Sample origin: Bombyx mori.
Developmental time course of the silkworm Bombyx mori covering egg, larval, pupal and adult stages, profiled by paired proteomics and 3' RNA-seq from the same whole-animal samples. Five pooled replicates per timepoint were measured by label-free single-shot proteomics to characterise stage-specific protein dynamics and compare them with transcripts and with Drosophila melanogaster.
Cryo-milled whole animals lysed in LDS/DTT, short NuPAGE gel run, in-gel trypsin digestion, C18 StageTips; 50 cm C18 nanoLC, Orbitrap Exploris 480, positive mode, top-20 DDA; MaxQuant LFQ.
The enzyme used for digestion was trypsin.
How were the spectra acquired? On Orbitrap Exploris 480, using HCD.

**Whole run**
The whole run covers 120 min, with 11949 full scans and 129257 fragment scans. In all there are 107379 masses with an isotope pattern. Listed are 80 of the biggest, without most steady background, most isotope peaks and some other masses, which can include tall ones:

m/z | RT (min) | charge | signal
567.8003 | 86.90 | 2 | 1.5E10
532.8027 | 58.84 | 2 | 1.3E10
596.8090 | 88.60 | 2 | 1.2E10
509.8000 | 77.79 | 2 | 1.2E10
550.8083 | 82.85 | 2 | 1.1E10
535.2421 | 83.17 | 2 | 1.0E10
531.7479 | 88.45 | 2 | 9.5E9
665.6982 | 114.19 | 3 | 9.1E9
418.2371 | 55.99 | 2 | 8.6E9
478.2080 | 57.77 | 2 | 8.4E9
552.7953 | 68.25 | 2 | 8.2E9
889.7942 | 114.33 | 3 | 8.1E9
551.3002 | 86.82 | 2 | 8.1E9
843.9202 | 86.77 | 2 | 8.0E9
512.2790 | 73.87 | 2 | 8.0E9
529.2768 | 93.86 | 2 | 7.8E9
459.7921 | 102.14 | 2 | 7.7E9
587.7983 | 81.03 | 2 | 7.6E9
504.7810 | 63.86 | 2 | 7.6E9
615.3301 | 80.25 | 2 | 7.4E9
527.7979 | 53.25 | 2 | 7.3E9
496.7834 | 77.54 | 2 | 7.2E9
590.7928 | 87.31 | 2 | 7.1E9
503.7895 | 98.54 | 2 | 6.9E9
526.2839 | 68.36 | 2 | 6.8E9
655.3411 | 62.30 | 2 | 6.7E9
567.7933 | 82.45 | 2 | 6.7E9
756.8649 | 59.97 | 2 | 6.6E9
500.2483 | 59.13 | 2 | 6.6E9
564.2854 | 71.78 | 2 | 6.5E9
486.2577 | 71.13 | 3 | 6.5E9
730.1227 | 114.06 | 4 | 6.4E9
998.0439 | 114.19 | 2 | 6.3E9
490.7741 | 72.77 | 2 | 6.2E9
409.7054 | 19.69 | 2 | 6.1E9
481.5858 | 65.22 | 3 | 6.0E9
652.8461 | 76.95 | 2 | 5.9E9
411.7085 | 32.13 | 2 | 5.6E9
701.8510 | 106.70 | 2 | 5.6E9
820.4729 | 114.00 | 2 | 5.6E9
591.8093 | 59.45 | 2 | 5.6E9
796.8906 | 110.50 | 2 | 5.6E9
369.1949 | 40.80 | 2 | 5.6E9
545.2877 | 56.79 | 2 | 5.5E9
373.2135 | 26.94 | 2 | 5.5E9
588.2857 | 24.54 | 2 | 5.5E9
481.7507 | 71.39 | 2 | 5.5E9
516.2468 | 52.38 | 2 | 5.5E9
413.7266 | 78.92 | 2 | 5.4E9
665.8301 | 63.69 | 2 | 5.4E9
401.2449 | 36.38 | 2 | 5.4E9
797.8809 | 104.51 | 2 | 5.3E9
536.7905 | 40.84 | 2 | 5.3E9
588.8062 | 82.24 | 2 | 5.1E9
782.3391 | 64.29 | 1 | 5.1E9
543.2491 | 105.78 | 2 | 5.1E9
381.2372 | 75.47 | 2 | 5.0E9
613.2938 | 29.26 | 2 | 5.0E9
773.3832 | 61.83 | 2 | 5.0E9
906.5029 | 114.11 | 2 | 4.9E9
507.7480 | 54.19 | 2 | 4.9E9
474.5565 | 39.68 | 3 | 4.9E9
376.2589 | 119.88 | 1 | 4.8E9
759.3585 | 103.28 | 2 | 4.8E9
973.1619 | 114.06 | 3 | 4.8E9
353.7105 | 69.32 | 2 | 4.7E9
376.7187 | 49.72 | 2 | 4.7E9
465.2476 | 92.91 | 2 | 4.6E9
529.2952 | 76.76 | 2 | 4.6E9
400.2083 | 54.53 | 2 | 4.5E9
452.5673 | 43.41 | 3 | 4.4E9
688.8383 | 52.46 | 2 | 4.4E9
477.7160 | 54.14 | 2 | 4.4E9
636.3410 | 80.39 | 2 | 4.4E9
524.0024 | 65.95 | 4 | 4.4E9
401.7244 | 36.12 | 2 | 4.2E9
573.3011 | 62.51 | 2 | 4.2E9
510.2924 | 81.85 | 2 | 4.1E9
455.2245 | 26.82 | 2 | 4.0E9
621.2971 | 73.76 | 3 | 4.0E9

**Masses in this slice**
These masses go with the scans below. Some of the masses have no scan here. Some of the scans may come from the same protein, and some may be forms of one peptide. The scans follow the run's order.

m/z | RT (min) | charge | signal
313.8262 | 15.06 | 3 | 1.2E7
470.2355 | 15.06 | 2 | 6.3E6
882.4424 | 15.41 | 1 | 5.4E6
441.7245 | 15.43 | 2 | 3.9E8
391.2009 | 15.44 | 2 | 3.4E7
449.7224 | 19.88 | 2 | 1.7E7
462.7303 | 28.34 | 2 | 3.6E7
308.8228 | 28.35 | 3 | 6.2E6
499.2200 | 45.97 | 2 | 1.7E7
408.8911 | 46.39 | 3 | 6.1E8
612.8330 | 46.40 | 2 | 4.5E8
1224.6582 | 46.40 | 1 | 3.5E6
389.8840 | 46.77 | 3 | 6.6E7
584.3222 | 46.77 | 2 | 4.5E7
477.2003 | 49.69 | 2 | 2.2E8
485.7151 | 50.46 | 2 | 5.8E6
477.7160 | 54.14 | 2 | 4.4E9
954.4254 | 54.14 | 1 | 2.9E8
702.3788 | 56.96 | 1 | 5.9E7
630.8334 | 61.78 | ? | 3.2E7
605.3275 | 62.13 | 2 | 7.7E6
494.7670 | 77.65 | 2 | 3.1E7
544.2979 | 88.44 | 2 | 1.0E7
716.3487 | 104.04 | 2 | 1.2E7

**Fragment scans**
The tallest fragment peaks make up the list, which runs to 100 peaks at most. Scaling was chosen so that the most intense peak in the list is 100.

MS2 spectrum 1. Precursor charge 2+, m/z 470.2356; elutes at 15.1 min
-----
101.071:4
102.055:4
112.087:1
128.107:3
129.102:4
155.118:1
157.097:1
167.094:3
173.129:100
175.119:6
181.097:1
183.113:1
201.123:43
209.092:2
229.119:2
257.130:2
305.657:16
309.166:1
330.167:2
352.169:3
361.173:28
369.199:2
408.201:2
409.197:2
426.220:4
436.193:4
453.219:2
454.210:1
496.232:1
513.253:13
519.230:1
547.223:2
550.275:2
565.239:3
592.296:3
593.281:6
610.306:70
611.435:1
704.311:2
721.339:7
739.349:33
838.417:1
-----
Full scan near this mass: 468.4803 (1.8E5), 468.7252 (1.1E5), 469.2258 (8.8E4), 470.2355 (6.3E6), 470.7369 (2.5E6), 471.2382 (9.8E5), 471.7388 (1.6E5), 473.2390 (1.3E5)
Top candidate: TVEPSGH[Carbamidomethyl]R
Reliability: 0.90
Interpreted peaks: 102.055 [imm. E], 112.087 [imm. R-NH3], 173.129 [a2], 175.119 [y1], 183.113 [b2-H2O], 201.123 [b2], 229.119 [int. VE], 257.130 [y4²⁺], 305.657 [y5²⁺], 330.167 [b3], 361.173 [y6-H2O²⁺], 369.199 [y2], 409.197 [y3-NH3], 426.220 [y3], 436.193 [int. PSGH[Carbamidomethyl]], 513.253 [y4], 592.296 [y5-H2O], 593.281 [y5-NH3], 610.306 [y5], 721.339 [y6-H2O], 739.349 [y6], 838.417 [y7]

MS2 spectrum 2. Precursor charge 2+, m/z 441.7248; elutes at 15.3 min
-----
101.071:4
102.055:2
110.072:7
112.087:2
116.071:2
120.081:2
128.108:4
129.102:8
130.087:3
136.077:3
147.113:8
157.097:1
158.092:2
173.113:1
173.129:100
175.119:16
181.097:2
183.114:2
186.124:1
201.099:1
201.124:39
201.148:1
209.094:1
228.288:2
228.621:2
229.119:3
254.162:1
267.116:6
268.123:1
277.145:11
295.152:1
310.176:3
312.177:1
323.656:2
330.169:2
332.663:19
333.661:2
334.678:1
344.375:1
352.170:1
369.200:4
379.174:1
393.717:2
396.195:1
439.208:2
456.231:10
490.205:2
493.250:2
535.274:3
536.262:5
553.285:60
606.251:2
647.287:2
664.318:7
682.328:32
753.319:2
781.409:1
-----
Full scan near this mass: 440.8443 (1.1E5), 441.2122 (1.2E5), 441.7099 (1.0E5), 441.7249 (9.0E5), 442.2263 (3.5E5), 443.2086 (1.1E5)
Relative to scan 1, the neutral mass is about 57.02 Da lighter. Recurring here: that scan's b2, b3 and y1. Moved by the same mass, divided by the ion's charge: scan 1's y2 to 312.177, y3 to 369.200, y4 to 456.231, y4²⁺ to 228.621, y5 to 553.285.
Top candidate: TVEPSGHR
Reliability: 0.99
Interpreted peaks: 102.055 [imm. E], 110.072 [imm. H], 112.087 [imm. R-NH3], 158.092 [y1-NH3], 173.129 [a2], 175.119 [y1], 183.114 [b2-H2O], 201.124 [b2], 228.621 [y4²⁺], 229.119 [int. VE], 277.145 [y5²⁺], 295.152 [y2-NH3], 312.177 [y2], 330.169 [b3], 332.663 [y6-H2O²⁺], 352.170 [y3-NH3], 369.200 [y3], 379.174 [int. PSGH], 439.208 [y4-NH3], 456.231 [y4], 535.274 [y5-H2O], 536.262 [y5-NH3], 553.285 [y5], 664.318 [y6-H2O], 682.328 [y6]

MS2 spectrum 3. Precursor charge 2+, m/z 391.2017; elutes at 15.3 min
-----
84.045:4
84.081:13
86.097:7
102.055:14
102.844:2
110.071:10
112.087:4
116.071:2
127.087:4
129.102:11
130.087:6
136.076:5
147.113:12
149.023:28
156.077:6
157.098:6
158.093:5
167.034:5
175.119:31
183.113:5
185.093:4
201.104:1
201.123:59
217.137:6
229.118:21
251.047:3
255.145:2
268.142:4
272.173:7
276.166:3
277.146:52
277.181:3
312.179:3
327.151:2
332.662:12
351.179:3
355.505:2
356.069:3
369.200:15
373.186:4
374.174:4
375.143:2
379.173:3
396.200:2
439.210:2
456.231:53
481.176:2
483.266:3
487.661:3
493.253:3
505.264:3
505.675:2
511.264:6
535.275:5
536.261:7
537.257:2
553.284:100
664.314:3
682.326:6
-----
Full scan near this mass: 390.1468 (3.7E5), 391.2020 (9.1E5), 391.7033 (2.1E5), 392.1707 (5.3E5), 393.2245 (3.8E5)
Relative to scan 2, this peptide measures about 101.05 Da lighter. The two peak together, so the shorter may have broken off the longer in the ion source. Shared peaks include scan 2's y1, y2, y3, y4, y5, y5²⁺ and y6. Moved by the same mass: scan 2's b3 to 229.118 (b2 here).
Top candidate: VEPSGHR
Reliability: 0.99
Interpreted peaks: 84.045 [imm. E-H2O], 102.055 [imm. E], 110.071 [imm. H], 112.087 [imm. R-NH3], 157.098 [int. PS-CO], 158.093 [y1-NH3], 175.119 [y1], 185.093 [int. PS], 201.123 [a2], 229.118 [b2], 268.142 [y5-H2O²⁺], 277.146 [y5²⁺], 312.179 [y2], 332.662 [y6-H2O²⁺], 369.200 [y3], 379.173 [int. PSGH], 439.210 [y4-NH3], 456.231 [y4], 535.275 [y5-H2O], 536.261 [y5-NH3], 553.284 [y5], 664.314 [y6-H2O], 682.326 [y6]

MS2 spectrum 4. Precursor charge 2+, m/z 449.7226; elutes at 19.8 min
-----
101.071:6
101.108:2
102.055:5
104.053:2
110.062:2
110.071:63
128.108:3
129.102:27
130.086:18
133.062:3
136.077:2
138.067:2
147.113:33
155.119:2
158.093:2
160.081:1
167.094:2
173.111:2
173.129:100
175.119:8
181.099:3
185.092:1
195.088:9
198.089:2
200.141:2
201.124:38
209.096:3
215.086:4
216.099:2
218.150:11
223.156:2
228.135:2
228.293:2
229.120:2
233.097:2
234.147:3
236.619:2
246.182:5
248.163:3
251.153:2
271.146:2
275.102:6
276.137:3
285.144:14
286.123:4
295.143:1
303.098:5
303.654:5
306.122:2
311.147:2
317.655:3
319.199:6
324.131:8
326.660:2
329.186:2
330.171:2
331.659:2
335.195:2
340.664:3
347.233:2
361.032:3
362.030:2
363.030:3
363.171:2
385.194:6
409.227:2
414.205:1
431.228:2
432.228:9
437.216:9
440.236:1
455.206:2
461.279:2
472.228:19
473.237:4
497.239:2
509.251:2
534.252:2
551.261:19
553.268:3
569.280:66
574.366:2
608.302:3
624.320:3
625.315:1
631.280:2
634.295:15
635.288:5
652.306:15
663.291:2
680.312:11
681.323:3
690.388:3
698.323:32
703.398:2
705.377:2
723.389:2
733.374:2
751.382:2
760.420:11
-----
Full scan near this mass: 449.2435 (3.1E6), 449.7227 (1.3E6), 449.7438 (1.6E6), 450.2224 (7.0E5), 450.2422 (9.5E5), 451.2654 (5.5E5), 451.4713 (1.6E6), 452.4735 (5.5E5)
Against scan 2, this peptide measures about 16.00 Da heavier. The peaks in common include that scan's b2 and y1. Shifted by that mass, divided by the ion's charge: scan 2's y3 to 385.194, y4 to 472.228, y4²⁺ to 236.619, y5 to 569.280, y5²⁺ to 285.144.
Top candidate: TVEPSGH[Oxidation]R
Reliability: 0.70
Runners-up: something else (confidence 0.30)
Interpreted peaks: 102.055 [imm. E], 110.071 [imm. H], 158.093 [y1-NH3], 173.129 [a2], 175.119 [y1], 185.092 [int. PS], 201.124 [b2], 229.120 [int. VE], 236.619 [y4²⁺], 276.137 [y5-H2O²⁺], 285.144 [y5²⁺], 311.147 [y2-NH3], 340.664 [y6-H2O²⁺], 385.194 [y3], 472.228 [y4], 553.268 [b6-H2O], 569.280 [y5], 680.312 [y6-H2O], 698.323 [y6]

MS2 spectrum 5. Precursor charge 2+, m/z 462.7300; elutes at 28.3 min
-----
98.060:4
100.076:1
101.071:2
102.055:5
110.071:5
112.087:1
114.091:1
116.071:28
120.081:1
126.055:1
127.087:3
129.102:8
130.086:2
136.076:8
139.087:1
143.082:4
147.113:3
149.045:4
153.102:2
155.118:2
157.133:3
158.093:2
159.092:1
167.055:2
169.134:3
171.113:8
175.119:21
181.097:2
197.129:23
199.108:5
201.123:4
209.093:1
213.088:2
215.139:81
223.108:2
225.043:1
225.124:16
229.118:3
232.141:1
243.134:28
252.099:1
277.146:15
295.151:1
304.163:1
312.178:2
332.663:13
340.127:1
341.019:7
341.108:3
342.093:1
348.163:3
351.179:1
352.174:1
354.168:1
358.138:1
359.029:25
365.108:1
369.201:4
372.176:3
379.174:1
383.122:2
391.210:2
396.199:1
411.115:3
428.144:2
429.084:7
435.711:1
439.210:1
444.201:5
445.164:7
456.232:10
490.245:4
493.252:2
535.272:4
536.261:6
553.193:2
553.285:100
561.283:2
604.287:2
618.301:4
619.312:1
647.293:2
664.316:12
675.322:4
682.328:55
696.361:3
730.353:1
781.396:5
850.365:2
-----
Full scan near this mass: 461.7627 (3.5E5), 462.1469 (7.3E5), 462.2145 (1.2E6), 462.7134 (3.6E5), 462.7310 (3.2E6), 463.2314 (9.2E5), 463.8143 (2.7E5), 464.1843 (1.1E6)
Compared with scan 2, this peptide measures about 42.01 Da heavier. The peaks in common include that scan's y1, y2, y3, y4, y5, y5²⁺ and y6. Moved by the same mass: that scan's b2 to 243.134, b3 to 372.176.
Top candidate: [Acetyl]-TVEPSGHR
Reliability: 0.90
Interpreted peaks: 102.055 [imm. E], 110.071 [imm. H], 112.087 [imm. R-NH3], 116.071 [a1], 158.093 [y1-NH3], 175.119 [y1], 201.123 [int. VE-CO], 215.139 [a2], 225.124 [b2-H2O], 229.118 [int. VE], 243.134 [b2], 277.146 [y5²⁺], 295.151 [y2-NH3], 312.178 [y2], 332.663 [y6-H2O²⁺], 352.174 [y3-NH3], 354.168 [b3-H2O], 369.201 [y3], 372.176 [b3], 379.174 [int. PSGH], 439.210 [y4-NH3], 456.232 [y4], 535.272 [y5-H2O], 536.261 [y5-NH3], 553.285 [y5], 664.316 [y6-H2O], 682.328 [y6], 781.396 [y7]

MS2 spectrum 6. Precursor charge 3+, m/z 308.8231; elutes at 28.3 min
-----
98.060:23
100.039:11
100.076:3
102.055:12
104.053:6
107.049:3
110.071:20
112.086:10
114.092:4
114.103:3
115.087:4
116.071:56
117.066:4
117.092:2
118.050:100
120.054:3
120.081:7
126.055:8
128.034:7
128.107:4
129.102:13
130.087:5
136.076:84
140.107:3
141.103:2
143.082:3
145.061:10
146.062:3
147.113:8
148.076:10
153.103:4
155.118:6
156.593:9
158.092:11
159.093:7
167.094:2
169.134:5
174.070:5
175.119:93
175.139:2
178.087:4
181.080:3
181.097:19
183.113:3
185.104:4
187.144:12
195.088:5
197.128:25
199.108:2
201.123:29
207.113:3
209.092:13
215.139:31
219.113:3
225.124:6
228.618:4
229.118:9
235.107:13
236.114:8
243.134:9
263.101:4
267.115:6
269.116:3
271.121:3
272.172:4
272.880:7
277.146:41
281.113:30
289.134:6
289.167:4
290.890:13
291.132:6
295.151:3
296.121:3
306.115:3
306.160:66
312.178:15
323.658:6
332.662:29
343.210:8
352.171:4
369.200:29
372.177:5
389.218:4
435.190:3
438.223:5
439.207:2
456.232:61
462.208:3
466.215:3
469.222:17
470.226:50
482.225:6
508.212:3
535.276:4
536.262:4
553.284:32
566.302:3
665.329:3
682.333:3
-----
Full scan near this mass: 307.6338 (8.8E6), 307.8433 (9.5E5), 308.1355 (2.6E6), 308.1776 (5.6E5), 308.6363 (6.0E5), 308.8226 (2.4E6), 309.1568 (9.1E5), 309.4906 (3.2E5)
Same neutral mass as scan 5, in a different charge state and at about the same time. Recurring here: that scan's b3, y1, y2, y3, y4, y5, y5²⁺ and y6.
Top candidate: [Acetyl]-TVEPSGHR
Reliability: 0.90
Interpreted peaks: 102.055 [imm. E], 110.071 [imm. H], 112.086 [imm. R-NH3], 116.071 [a1], 156.593 [y2²⁺], 158.092 [y1-NH3], 175.119 [y1], 185.104 [y3²⁺], 215.139 [a2], 225.124 [b2-H2O], 228.618 [y4²⁺], 243.134 [b2], 277.146 [y5²⁺], 295.151 [y2-NH3], 312.178 [y2], 332.662 [y6-H2O²⁺], 352.171 [y3-NH3], 369.200 [y3], 372.177 [b3], 438.223 [y4-H2O], 439.207 [y4-NH3], 456.232 [y4], 535.276 [y5-H2O], 536.262 [y5-NH3], 553.284 [y5], 682.333 [y6]

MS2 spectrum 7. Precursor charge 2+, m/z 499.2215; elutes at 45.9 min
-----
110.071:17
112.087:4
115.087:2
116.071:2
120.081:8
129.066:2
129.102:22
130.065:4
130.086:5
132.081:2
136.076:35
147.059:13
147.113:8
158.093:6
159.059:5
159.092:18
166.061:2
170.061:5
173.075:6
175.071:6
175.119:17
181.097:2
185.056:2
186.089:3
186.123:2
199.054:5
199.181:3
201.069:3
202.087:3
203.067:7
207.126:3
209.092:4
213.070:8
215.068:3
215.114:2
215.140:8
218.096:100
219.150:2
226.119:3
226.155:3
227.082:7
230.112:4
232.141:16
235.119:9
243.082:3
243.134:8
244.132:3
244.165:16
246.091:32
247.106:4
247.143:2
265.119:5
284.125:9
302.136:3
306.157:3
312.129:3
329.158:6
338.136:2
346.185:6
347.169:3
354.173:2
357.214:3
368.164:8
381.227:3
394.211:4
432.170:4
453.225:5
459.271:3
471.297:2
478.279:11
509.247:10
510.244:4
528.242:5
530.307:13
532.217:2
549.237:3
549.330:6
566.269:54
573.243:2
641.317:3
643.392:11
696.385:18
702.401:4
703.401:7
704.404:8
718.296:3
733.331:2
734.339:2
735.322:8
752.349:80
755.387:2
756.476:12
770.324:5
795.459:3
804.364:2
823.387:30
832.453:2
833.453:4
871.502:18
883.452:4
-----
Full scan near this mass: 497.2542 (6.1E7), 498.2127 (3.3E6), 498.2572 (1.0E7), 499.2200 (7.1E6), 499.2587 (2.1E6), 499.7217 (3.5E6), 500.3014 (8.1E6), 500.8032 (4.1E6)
Top candidate: [Carbamyl]-MAWGYNGR
Reliability: 0.85
Runners-up: something else (confidence 0.15)
Interpreted peaks: 112.087 [imm. R-NH3], 136.076 [imm. Y], 147.059 [a1], 158.093 [y1-NH3], 159.092 [imm. W], 175.119 [y1], 215.114 [y2-NH3], 218.096 [a2], 232.141 [y2], 246.091 [b2], 329.158 [y3-NH3], 346.185 [y3], 368.164 [y6-NH3²⁺], 432.170 [b3], 509.247 [y4], 549.237 [y5-NH3], 566.269 [y5], 735.322 [y6-NH3], 752.349 [y6], 823.387 [y7]

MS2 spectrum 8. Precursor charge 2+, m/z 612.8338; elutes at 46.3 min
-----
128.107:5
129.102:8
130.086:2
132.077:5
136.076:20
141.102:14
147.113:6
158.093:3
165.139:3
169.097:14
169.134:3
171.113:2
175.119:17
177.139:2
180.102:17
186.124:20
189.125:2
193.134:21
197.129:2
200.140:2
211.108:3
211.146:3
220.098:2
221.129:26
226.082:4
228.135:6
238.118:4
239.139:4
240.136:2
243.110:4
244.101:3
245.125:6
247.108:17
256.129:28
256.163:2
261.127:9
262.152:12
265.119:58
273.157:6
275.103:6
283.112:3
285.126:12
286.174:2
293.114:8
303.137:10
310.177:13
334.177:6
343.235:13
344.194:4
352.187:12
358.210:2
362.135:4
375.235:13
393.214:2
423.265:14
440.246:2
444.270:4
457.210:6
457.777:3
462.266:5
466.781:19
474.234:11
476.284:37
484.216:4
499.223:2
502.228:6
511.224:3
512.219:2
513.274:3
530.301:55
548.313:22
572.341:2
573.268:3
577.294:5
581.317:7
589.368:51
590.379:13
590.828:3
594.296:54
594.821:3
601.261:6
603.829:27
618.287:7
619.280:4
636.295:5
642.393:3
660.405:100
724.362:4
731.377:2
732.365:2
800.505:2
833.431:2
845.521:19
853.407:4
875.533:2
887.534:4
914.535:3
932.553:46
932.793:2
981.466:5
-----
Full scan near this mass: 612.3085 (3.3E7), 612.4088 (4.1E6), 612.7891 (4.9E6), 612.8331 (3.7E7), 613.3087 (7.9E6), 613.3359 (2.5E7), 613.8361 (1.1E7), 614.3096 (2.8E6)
Top candidate: EYSK[Carbamidomethyl]ALTLSR
Reliability: 0.90
Interpreted peaks: 136.076 [imm. Y], 158.093 [y1-NH3], 175.119 [y1], 245.125 [y2-NH3], 262.152 [y2], 265.119 [a2], 273.157 [int. SK[Carbamidomethyl]], 275.103 [b2-H2O], 286.174 [int. ALT], 293.114 [b2], 344.194 [int. SK[Carbamidomethyl]A], 358.210 [y3-NH3], 362.135 [b3-H2O], 375.235 [y3], 423.265 [y7²⁺], 457.777 [y8-H2O²⁺], 466.781 [y8²⁺], 476.284 [y4], 548.313 [y9²⁺], 572.341 [y5-NH3], 589.368 [y5], 603.829 [precursor-H2O²⁺], 618.287 [b5-H2O], 636.295 [b5], 642.393 [y6-H2O], 660.405 [y6], 731.377 [b6-H2O], 845.521 [y7], 914.535 [y8-H2O], 932.553 [y8]

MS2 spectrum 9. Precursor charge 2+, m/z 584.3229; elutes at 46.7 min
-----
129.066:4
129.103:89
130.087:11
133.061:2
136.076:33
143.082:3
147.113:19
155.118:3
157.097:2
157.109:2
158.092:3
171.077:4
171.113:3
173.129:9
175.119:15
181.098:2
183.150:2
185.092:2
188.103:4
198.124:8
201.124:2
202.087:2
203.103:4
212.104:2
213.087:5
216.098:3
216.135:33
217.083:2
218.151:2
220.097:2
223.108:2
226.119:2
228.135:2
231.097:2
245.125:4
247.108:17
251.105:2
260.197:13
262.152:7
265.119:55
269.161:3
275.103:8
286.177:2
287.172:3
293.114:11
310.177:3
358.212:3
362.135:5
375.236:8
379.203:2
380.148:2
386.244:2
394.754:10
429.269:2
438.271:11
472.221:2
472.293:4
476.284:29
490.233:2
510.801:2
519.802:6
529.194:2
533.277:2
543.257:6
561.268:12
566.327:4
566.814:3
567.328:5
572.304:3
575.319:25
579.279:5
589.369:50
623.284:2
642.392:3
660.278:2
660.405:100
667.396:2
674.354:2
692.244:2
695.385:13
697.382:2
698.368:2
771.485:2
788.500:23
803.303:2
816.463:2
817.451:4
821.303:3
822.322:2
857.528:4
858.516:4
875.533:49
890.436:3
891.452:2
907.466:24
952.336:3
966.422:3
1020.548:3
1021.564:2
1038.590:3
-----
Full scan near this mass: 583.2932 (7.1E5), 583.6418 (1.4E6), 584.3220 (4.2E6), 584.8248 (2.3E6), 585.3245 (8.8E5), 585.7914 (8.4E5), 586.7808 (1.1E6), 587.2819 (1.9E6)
Compared with scan 8, the neutral mass is about 57.02 Da lighter. Shared peaks include that scan's b2, y1, y2, y3, y4, y5 and y6. Shifted by that mass, divided by the ion's charge: that scan's b5 to 579.279, y7 to 788.500, y7²⁺ to 394.754, y8 to 875.533, y8²⁺ to 438.271.
Top candidate: EYSKALTLSR
Reliability: 0.99
Interpreted peaks: 136.076 [imm. Y], 157.109 [y1-H2O], 158.092 [y1-NH3], 173.129 [int. LS-CO], 175.119 [y1], 198.124 [int. SK-H2O], 201.124 [int. LS], 216.135 [int. SK], 223.108 [int. YS-CO], 245.125 [y2-NH3], 251.105 [int. YS], 262.152 [y2], 265.119 [a2], 269.161 [int. SKA-H2O], 275.103 [b2-H2O], 286.177 [int. ALT], 287.172 [int. SKA], 293.114 [b2], 358.212 [y3-NH3], 362.135 [b3-H2O], 375.236 [y3], 380.148 [b3], 386.244 [y7-NH3²⁺], 394.754 [y7²⁺], 429.269 [y8-H2O²⁺], 438.271 [y8²⁺], 476.284 [y4], 490.233 [b4-H2O], 510.801 [y9-H2O²⁺], 519.802 [y9²⁺], 561.268 [b5-H2O], 575.319 [precursor-H2O²⁺], 579.279 [b5], 589.369 [y5], 642.392 [y6-H2O], 660.405 [y6], 674.354 [b6-H2O], 788.500 [y7], 857.528 [y8-H2O], 875.533 [y8], 1021.564 [y9-NH3], 1038.590 [y9]

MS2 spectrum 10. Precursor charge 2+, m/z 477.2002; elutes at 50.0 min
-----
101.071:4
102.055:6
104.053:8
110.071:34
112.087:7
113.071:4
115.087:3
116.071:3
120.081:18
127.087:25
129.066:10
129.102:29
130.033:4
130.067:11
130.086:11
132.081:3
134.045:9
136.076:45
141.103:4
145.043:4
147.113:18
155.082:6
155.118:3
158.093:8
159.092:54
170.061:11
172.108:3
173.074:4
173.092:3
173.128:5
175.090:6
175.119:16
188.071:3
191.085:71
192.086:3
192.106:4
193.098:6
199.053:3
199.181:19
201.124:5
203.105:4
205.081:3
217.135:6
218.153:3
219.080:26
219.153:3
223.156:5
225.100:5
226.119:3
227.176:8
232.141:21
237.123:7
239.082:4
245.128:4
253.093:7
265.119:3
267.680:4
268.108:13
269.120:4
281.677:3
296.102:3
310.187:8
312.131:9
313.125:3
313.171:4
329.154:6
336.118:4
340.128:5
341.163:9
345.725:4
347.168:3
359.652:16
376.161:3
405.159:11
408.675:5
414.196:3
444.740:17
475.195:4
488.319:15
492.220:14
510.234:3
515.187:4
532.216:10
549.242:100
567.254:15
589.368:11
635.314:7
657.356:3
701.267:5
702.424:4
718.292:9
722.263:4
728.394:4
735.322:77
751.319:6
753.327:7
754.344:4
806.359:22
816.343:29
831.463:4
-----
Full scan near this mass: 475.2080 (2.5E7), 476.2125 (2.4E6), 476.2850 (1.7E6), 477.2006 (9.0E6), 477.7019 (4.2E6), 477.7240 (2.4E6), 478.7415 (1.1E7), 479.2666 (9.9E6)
Top candidate: M[Oxidation]AWGYN[Ammonia-loss]GR
Reliability: 0.75
Runners-up: something else (confidence 0.25)
Interpreted peaks: 104.053 [imm. M], 112.087 [imm. R-NH3], 136.076 [imm. Y], 155.082 [b2-CH4SO], 158.093 [y1-NH3], 159.092 [imm. W], 175.119 [y1], 191.085 [a2], 219.080 [b2], 232.141 [y2], 312.131 [y3-NH3], 329.154 [y3], 341.163 [b3-CH4SO], 359.652 [y6-NH3²⁺], 405.159 [b3], 475.195 [y4-NH3], 492.220 [y4], 532.216 [y5-NH3], 549.242 [y5], 718.292 [y6-NH3], 722.263 [b6], 735.322 [y6], 806.359 [y7]

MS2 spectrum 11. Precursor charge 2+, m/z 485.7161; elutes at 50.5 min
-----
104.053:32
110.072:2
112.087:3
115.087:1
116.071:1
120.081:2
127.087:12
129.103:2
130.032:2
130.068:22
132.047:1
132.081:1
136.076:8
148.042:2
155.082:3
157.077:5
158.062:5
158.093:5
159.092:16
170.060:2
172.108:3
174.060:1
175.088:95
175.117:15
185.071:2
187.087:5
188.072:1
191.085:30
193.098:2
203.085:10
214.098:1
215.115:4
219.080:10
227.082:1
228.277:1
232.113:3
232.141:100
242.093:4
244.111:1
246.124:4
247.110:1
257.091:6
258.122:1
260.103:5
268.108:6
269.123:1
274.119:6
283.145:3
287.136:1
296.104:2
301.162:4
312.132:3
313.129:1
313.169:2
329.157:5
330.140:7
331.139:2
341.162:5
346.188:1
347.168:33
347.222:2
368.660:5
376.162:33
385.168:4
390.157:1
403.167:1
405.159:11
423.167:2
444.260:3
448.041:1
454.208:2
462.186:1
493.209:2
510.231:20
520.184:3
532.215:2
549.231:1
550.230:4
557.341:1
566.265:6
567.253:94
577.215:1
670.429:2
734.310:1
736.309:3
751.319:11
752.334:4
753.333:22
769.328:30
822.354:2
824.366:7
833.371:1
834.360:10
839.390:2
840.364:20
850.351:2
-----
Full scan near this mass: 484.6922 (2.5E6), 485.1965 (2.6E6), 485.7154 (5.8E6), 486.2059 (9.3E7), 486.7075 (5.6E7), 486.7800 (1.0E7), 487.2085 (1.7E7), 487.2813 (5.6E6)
Top candidate: MSWGYNGR
Reliability: 0.45
Runners-up: MAW[Oxidation]GYNGR (confidence 0.35); something else (confidence 0.20)
Interpreted peaks (best match): 104.053 [imm. M], 112.087 [imm. R-NH3], 136.076 [imm. Y], 158.093 [y1-NH3], 159.092 [imm. W], 175.117 [y1], 191.085 [a2], 215.115 [y2-NH3], 219.080 [b2], 232.141 [y2], 313.129 [int. SWG-H2O], 329.157 [y3-NH3], 331.139 [int. SWG], 346.188 [y3], 405.159 [b3], 462.186 [b4], 549.231 [y5-NH3], 566.265 [y5], 752.334 [y6], 822.354 [y7-NH3], 839.390 [y7]

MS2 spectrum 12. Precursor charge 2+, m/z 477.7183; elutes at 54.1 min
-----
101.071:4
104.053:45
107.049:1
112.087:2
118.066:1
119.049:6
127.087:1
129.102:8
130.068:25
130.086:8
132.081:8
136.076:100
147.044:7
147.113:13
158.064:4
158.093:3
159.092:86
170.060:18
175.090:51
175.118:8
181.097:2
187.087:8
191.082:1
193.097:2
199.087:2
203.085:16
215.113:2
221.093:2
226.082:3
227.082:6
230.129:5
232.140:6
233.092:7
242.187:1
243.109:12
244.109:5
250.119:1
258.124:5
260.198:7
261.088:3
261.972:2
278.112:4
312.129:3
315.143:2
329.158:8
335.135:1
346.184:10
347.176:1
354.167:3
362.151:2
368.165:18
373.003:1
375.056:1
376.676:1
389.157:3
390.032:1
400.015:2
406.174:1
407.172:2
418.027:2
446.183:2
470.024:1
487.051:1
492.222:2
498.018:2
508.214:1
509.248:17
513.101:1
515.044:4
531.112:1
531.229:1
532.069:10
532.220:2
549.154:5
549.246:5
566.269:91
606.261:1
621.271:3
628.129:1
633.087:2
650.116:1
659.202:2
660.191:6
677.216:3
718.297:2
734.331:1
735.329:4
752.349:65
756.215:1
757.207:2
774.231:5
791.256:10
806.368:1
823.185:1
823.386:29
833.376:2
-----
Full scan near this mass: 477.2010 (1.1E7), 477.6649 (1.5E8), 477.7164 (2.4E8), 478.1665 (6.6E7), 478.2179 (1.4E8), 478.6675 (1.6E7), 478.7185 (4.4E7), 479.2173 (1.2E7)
Against scan 7, this peptide measures about 43.01 Da lighter. Recurring here: scan 7's y1, y2, y3, y4, y5, y6 and y7. Shifted by that mass: that scan's b2 to 203.085.
Top candidate: MAWGYNGR
Reliability: 0.99
Interpreted peaks: 104.053 [imm. M], 112.087 [imm. R-NH3], 136.076 [imm. Y], 158.093 [y1-NH3], 159.092 [imm. W], 175.090 [a2], 175.118 [y1], 193.097 [int. GY-CO], 203.085 [b2], 215.113 [y2-NH3], 221.093 [int. GY], 230.129 [int. AW-CO], 232.140 [y2], 244.109 [int. WG], 250.119 [int. YN-CO], 258.124 [int. AW], 278.112 [int. YN], 315.143 [int. AWG], 329.158 [y3-NH3], 335.135 [int. GYN], 346.184 [y3], 368.165 [y6-NH3²⁺], 376.676 [y6²⁺], 407.172 [int. WGY], 446.183 [b4], 492.222 [y4-NH3], 509.248 [y4], 549.246 [y5-NH3], 566.269 [y5], 735.329 [y6-NH3], 752.349 [y6], 823.386 [y7]

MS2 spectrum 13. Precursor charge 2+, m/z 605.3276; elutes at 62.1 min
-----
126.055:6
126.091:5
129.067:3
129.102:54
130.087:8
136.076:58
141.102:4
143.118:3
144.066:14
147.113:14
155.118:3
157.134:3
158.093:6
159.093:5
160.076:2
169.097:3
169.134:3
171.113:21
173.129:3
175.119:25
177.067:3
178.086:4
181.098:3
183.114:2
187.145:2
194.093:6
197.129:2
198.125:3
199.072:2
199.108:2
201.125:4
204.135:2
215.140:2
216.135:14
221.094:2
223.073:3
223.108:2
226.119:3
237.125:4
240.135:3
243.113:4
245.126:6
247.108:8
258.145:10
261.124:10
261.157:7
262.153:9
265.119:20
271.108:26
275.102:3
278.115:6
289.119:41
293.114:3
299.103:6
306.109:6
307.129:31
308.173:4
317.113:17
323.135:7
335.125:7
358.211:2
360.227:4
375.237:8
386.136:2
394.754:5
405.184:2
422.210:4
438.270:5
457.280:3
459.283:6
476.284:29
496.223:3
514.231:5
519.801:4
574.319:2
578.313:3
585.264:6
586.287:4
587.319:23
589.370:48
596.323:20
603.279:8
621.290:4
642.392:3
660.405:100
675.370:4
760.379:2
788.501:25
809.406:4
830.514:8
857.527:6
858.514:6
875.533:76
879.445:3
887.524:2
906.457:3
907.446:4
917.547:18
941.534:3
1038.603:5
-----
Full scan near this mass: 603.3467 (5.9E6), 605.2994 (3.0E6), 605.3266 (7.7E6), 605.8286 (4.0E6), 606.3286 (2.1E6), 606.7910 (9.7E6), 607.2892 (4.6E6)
Against scan 8, this peptide measures about 15.01 Da lighter. Shared peaks include that scan's y1, y2, y3, y4, y5 and y6. Shifted by that mass: scan 8's b5 to 621.290.
Top candidate: [Acetyl]-EYSKALTLSR
Reliability: 0.85
Runners-up: something else (confidence 0.15)
Interpreted peaks: 136.076 [imm. Y], 144.066 [a1], 158.093 [y1-NH3], 173.129 [int. LS-CO], 175.119 [y1], 183.114 [int. LS-H2O], 187.145 [int. LT-CO], 197.129 [int. LT-H2O], 198.125 [int. SK-H2O], 201.125 [int. LS], 215.140 [int. LT], 216.135 [int. SK], 245.126 [y2-NH3], 262.153 [y2], 307.129 [a2], 317.113 [b2-H2O], 335.125 [b2], 358.211 [y3-NH3], 375.237 [y3], 394.754 [y7²⁺], 438.270 [y8²⁺], 476.284 [y4], 519.801 [y9²⁺], 589.370 [y5], 596.323 [precursor-H2O²⁺], 603.279 [b5-H2O], 621.290 [b5], 642.392 [y6-H2O], 660.405 [y6], 788.501 [y7], 857.527 [y8-H2O], 858.514 [y8-NH3], 875.533 [y8], 1038.603 [y9]

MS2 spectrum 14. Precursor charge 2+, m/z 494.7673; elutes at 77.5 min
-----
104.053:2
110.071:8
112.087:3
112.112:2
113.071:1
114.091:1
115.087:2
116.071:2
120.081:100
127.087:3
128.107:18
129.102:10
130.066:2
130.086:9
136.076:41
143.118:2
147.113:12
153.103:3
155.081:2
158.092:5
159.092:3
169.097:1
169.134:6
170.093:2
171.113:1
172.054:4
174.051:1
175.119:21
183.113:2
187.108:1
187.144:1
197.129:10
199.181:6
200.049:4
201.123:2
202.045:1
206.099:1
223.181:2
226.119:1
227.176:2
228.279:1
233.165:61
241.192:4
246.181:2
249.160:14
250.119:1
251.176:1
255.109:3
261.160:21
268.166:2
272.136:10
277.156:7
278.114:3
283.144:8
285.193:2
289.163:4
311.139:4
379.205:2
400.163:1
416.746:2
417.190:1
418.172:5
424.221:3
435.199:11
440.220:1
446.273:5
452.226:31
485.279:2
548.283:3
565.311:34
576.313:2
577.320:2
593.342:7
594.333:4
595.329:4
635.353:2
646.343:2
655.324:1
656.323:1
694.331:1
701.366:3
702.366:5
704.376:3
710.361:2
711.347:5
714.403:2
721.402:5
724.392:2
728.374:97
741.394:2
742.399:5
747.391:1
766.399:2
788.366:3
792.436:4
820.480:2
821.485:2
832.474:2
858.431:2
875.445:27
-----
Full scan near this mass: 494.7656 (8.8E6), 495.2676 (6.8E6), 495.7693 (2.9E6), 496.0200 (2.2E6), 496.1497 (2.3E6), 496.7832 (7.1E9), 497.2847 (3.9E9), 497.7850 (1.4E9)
Top candidate: LFYIYNR
Reliability: 0.99
Interpreted peaks: 112.087 [imm. R-NH3], 120.081 [imm. F], 136.076 [imm. Y], 158.092 [y1-NH3], 175.119 [y1], 233.165 [a2], 249.160 [int. YI-CO], 250.119 [int. YN-CO], 261.160 [b2], 272.136 [y2-NH3], 277.156 [int. YI], 278.114 [int. YN], 283.144 [int. FY-CO], 289.163 [y2], 311.139 [int. FY], 424.221 [b3], 435.199 [y3-NH3], 440.220 [int. YIY], 452.226 [y3], 548.283 [y4-NH3], 565.311 [y4], 711.347 [y5-NH3], 728.374 [y5], 875.445 [y6]

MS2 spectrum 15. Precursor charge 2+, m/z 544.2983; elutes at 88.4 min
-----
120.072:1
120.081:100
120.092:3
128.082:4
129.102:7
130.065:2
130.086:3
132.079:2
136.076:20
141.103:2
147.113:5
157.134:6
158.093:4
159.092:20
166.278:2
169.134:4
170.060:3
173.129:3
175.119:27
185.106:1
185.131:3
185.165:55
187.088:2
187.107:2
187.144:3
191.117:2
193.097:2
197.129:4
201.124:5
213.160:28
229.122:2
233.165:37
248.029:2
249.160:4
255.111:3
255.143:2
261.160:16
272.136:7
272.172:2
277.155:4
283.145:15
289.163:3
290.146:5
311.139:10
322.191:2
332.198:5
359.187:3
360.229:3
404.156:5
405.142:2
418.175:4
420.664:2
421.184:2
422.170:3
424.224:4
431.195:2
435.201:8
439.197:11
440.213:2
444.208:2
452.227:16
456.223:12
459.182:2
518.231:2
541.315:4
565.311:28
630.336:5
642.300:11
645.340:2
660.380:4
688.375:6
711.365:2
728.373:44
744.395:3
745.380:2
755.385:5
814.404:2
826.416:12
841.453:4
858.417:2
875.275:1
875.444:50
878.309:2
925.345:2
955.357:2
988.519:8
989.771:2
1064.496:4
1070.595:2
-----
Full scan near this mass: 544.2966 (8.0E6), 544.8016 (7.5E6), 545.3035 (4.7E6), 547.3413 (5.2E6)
Compared with scan 14, the neutral mass is about 99.06 Da heavier. The peaks in common include that scan's y1, y2, y3, y4, y5 and y6. Moved by the same mass: that scan's b2 to 360.229 (b3 here).
Top candidate: VLFYIYNR
Reliability: 0.99
Interpreted peaks: 120.081 [imm. F], 136.076 [imm. Y], 158.093 [y1-NH3], 175.119 [y1], 185.165 [a2], 213.160 [b2], 233.165 [int. LF-CO], 249.160 [int. YI-CO], 261.160 [int. LF], 272.136 [y2-NH3], 277.155 [int. YI], 283.145 [int. FY-CO], 289.163 [y2], 311.139 [int. FY], 360.229 [b3], 424.224 [int. LFY], 435.201 [y3-NH3], 452.227 [y3], 565.311 [y4], 728.373 [y5], 858.417 [y6-NH3], 875.444 [y6], 988.519 [y7]

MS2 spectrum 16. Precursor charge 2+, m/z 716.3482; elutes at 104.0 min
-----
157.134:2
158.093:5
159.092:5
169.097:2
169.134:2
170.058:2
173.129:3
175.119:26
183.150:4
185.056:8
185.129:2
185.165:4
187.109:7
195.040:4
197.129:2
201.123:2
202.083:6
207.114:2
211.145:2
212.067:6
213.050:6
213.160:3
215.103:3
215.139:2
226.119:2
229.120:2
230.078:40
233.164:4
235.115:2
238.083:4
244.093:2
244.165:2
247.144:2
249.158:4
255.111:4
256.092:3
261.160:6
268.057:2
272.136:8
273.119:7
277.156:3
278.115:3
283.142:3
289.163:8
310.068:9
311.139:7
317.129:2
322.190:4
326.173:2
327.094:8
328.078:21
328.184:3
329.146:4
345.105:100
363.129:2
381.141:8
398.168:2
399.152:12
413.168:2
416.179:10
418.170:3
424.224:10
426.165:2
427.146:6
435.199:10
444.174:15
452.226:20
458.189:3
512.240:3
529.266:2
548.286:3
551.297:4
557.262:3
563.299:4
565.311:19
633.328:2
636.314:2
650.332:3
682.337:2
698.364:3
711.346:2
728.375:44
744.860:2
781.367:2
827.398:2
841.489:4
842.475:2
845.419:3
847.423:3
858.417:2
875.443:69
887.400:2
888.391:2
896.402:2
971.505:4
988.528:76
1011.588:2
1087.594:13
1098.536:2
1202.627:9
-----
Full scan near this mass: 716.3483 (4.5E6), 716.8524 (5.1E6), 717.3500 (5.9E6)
Relative to scan 15, this peptide measures about 344.10 Da heavier. Recurring here: that scan's y1, y2, y3, y4, y5, y6 and y7. Shifted by that mass: scan 15's b2 to 557.262 (b5 here).
Top candidate: DNDVLFYIYNR
Reliability: 0.99
Interpreted peaks: 158.093 [y1-NH3], 175.119 [y1], 185.165 [int. VL-CO], 187.109 [int. DV-CO], 202.083 [a2], 212.067 [b2-H2O], 213.050 [b2-NH3], 213.160 [int. VL], 215.103 [int. DV], 230.078 [b2], 233.164 [int. LF-CO], 249.158 [int. YI-CO], 261.160 [int. LF], 272.136 [y2-NH3], 277.156 [int. YI], 278.115 [int. YN], 289.163 [y2], 311.139 [int. FY], 327.094 [b3-H2O], 328.078 [b3-NH3], 329.146 [int. NDV], 345.105 [b3], 416.179 [a4], 424.224 [int. LFY], 426.165 [b4-H2O], 427.146 [b4-NH3], 435.199 [y3-NH3], 444.174 [b4], 452.226 [y3], 529.266 [a5], 548.286 [y4-NH3], 557.262 [b5], 565.311 [y4], 711.346 [y5-NH3], 728.375 [y5], 858.417 [y6-NH3], 875.443 [y6], 971.505 [y7-NH3], 988.528 [y7], 1087.594 [y8], 1202.627 [y9]

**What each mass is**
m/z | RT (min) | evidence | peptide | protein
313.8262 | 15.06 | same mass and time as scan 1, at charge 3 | TVEPSGH[Carbamidomethyl]R | LP3 (or a close relative)
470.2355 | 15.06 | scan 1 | TVEPSGH[Carbamidomethyl]R | LP3 (or a close relative)
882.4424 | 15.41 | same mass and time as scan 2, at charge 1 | TVEPSGHR | LP3 (or a close relative)
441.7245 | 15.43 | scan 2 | TVEPSGHR | LP3 (or a close relative)
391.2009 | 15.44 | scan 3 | VEPSGHR | LP3 (or a close relative)
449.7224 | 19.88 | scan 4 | TVEPSGH[Oxidation]R (uncertain) | LP3 (or a close relative), if the peptide is right
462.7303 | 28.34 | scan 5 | [Acetyl]-TVEPSGHR | LP3 (or a close relative)
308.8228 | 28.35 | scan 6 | [Acetyl]-TVEPSGHR | LP3 (or a close relative)
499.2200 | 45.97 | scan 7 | [Carbamyl]-MAWGYNGR | LP3 (or a close relative)
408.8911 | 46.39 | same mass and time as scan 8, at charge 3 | EYSK[Carbamidomethyl]ALTLSR | LP3 (or a close relative)
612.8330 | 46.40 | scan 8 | EYSK[Carbamidomethyl]ALTLSR | LP3 (or a close relative)
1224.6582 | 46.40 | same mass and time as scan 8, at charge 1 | EYSK[Carbamidomethyl]ALTLSR | LP3 (or a close relative)
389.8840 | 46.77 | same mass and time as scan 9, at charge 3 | EYSKALTLSR | LP3 (or a close relative)
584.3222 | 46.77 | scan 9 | EYSKALTLSR | LP3 (or a close relative)
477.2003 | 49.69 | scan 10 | M[Oxidation]AWGYN[Ammonia-loss]GR (uncertain) | LP3 (or a close relative), if the peptide is right
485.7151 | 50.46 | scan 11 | MSWGYNGR (only a guess) | a variant or close relative of LP3, if the peptide is right
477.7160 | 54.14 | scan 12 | MAWGYNGR | LP3 (or a close relative)
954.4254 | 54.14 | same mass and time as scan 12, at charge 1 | MAWGYNGR | LP3 (or a close relative)
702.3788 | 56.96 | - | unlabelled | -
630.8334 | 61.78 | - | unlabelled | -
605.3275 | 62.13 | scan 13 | [Acetyl]-EYSKALTLSR | LP3 (or a close relative)
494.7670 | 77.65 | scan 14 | LFYIYNR | LP3 (or a close relative)
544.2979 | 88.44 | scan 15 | VLFYIYNR | LP3 (or a close relative)
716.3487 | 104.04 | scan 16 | DNDVLFYIYNR | LP3 (or a close relative)

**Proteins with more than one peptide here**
- Scans 1, 2, 3, 5, 6, 7, 8, 9, 12, 13, 14, 15 and 16: 7 peptides of Low molecular mass lipoprotein 3 (LP3, Q00802). These scans cover residues 205-241 of its 256 residues. Each could also come from a close relative. Scans 4, 10 and 11 may belong here too.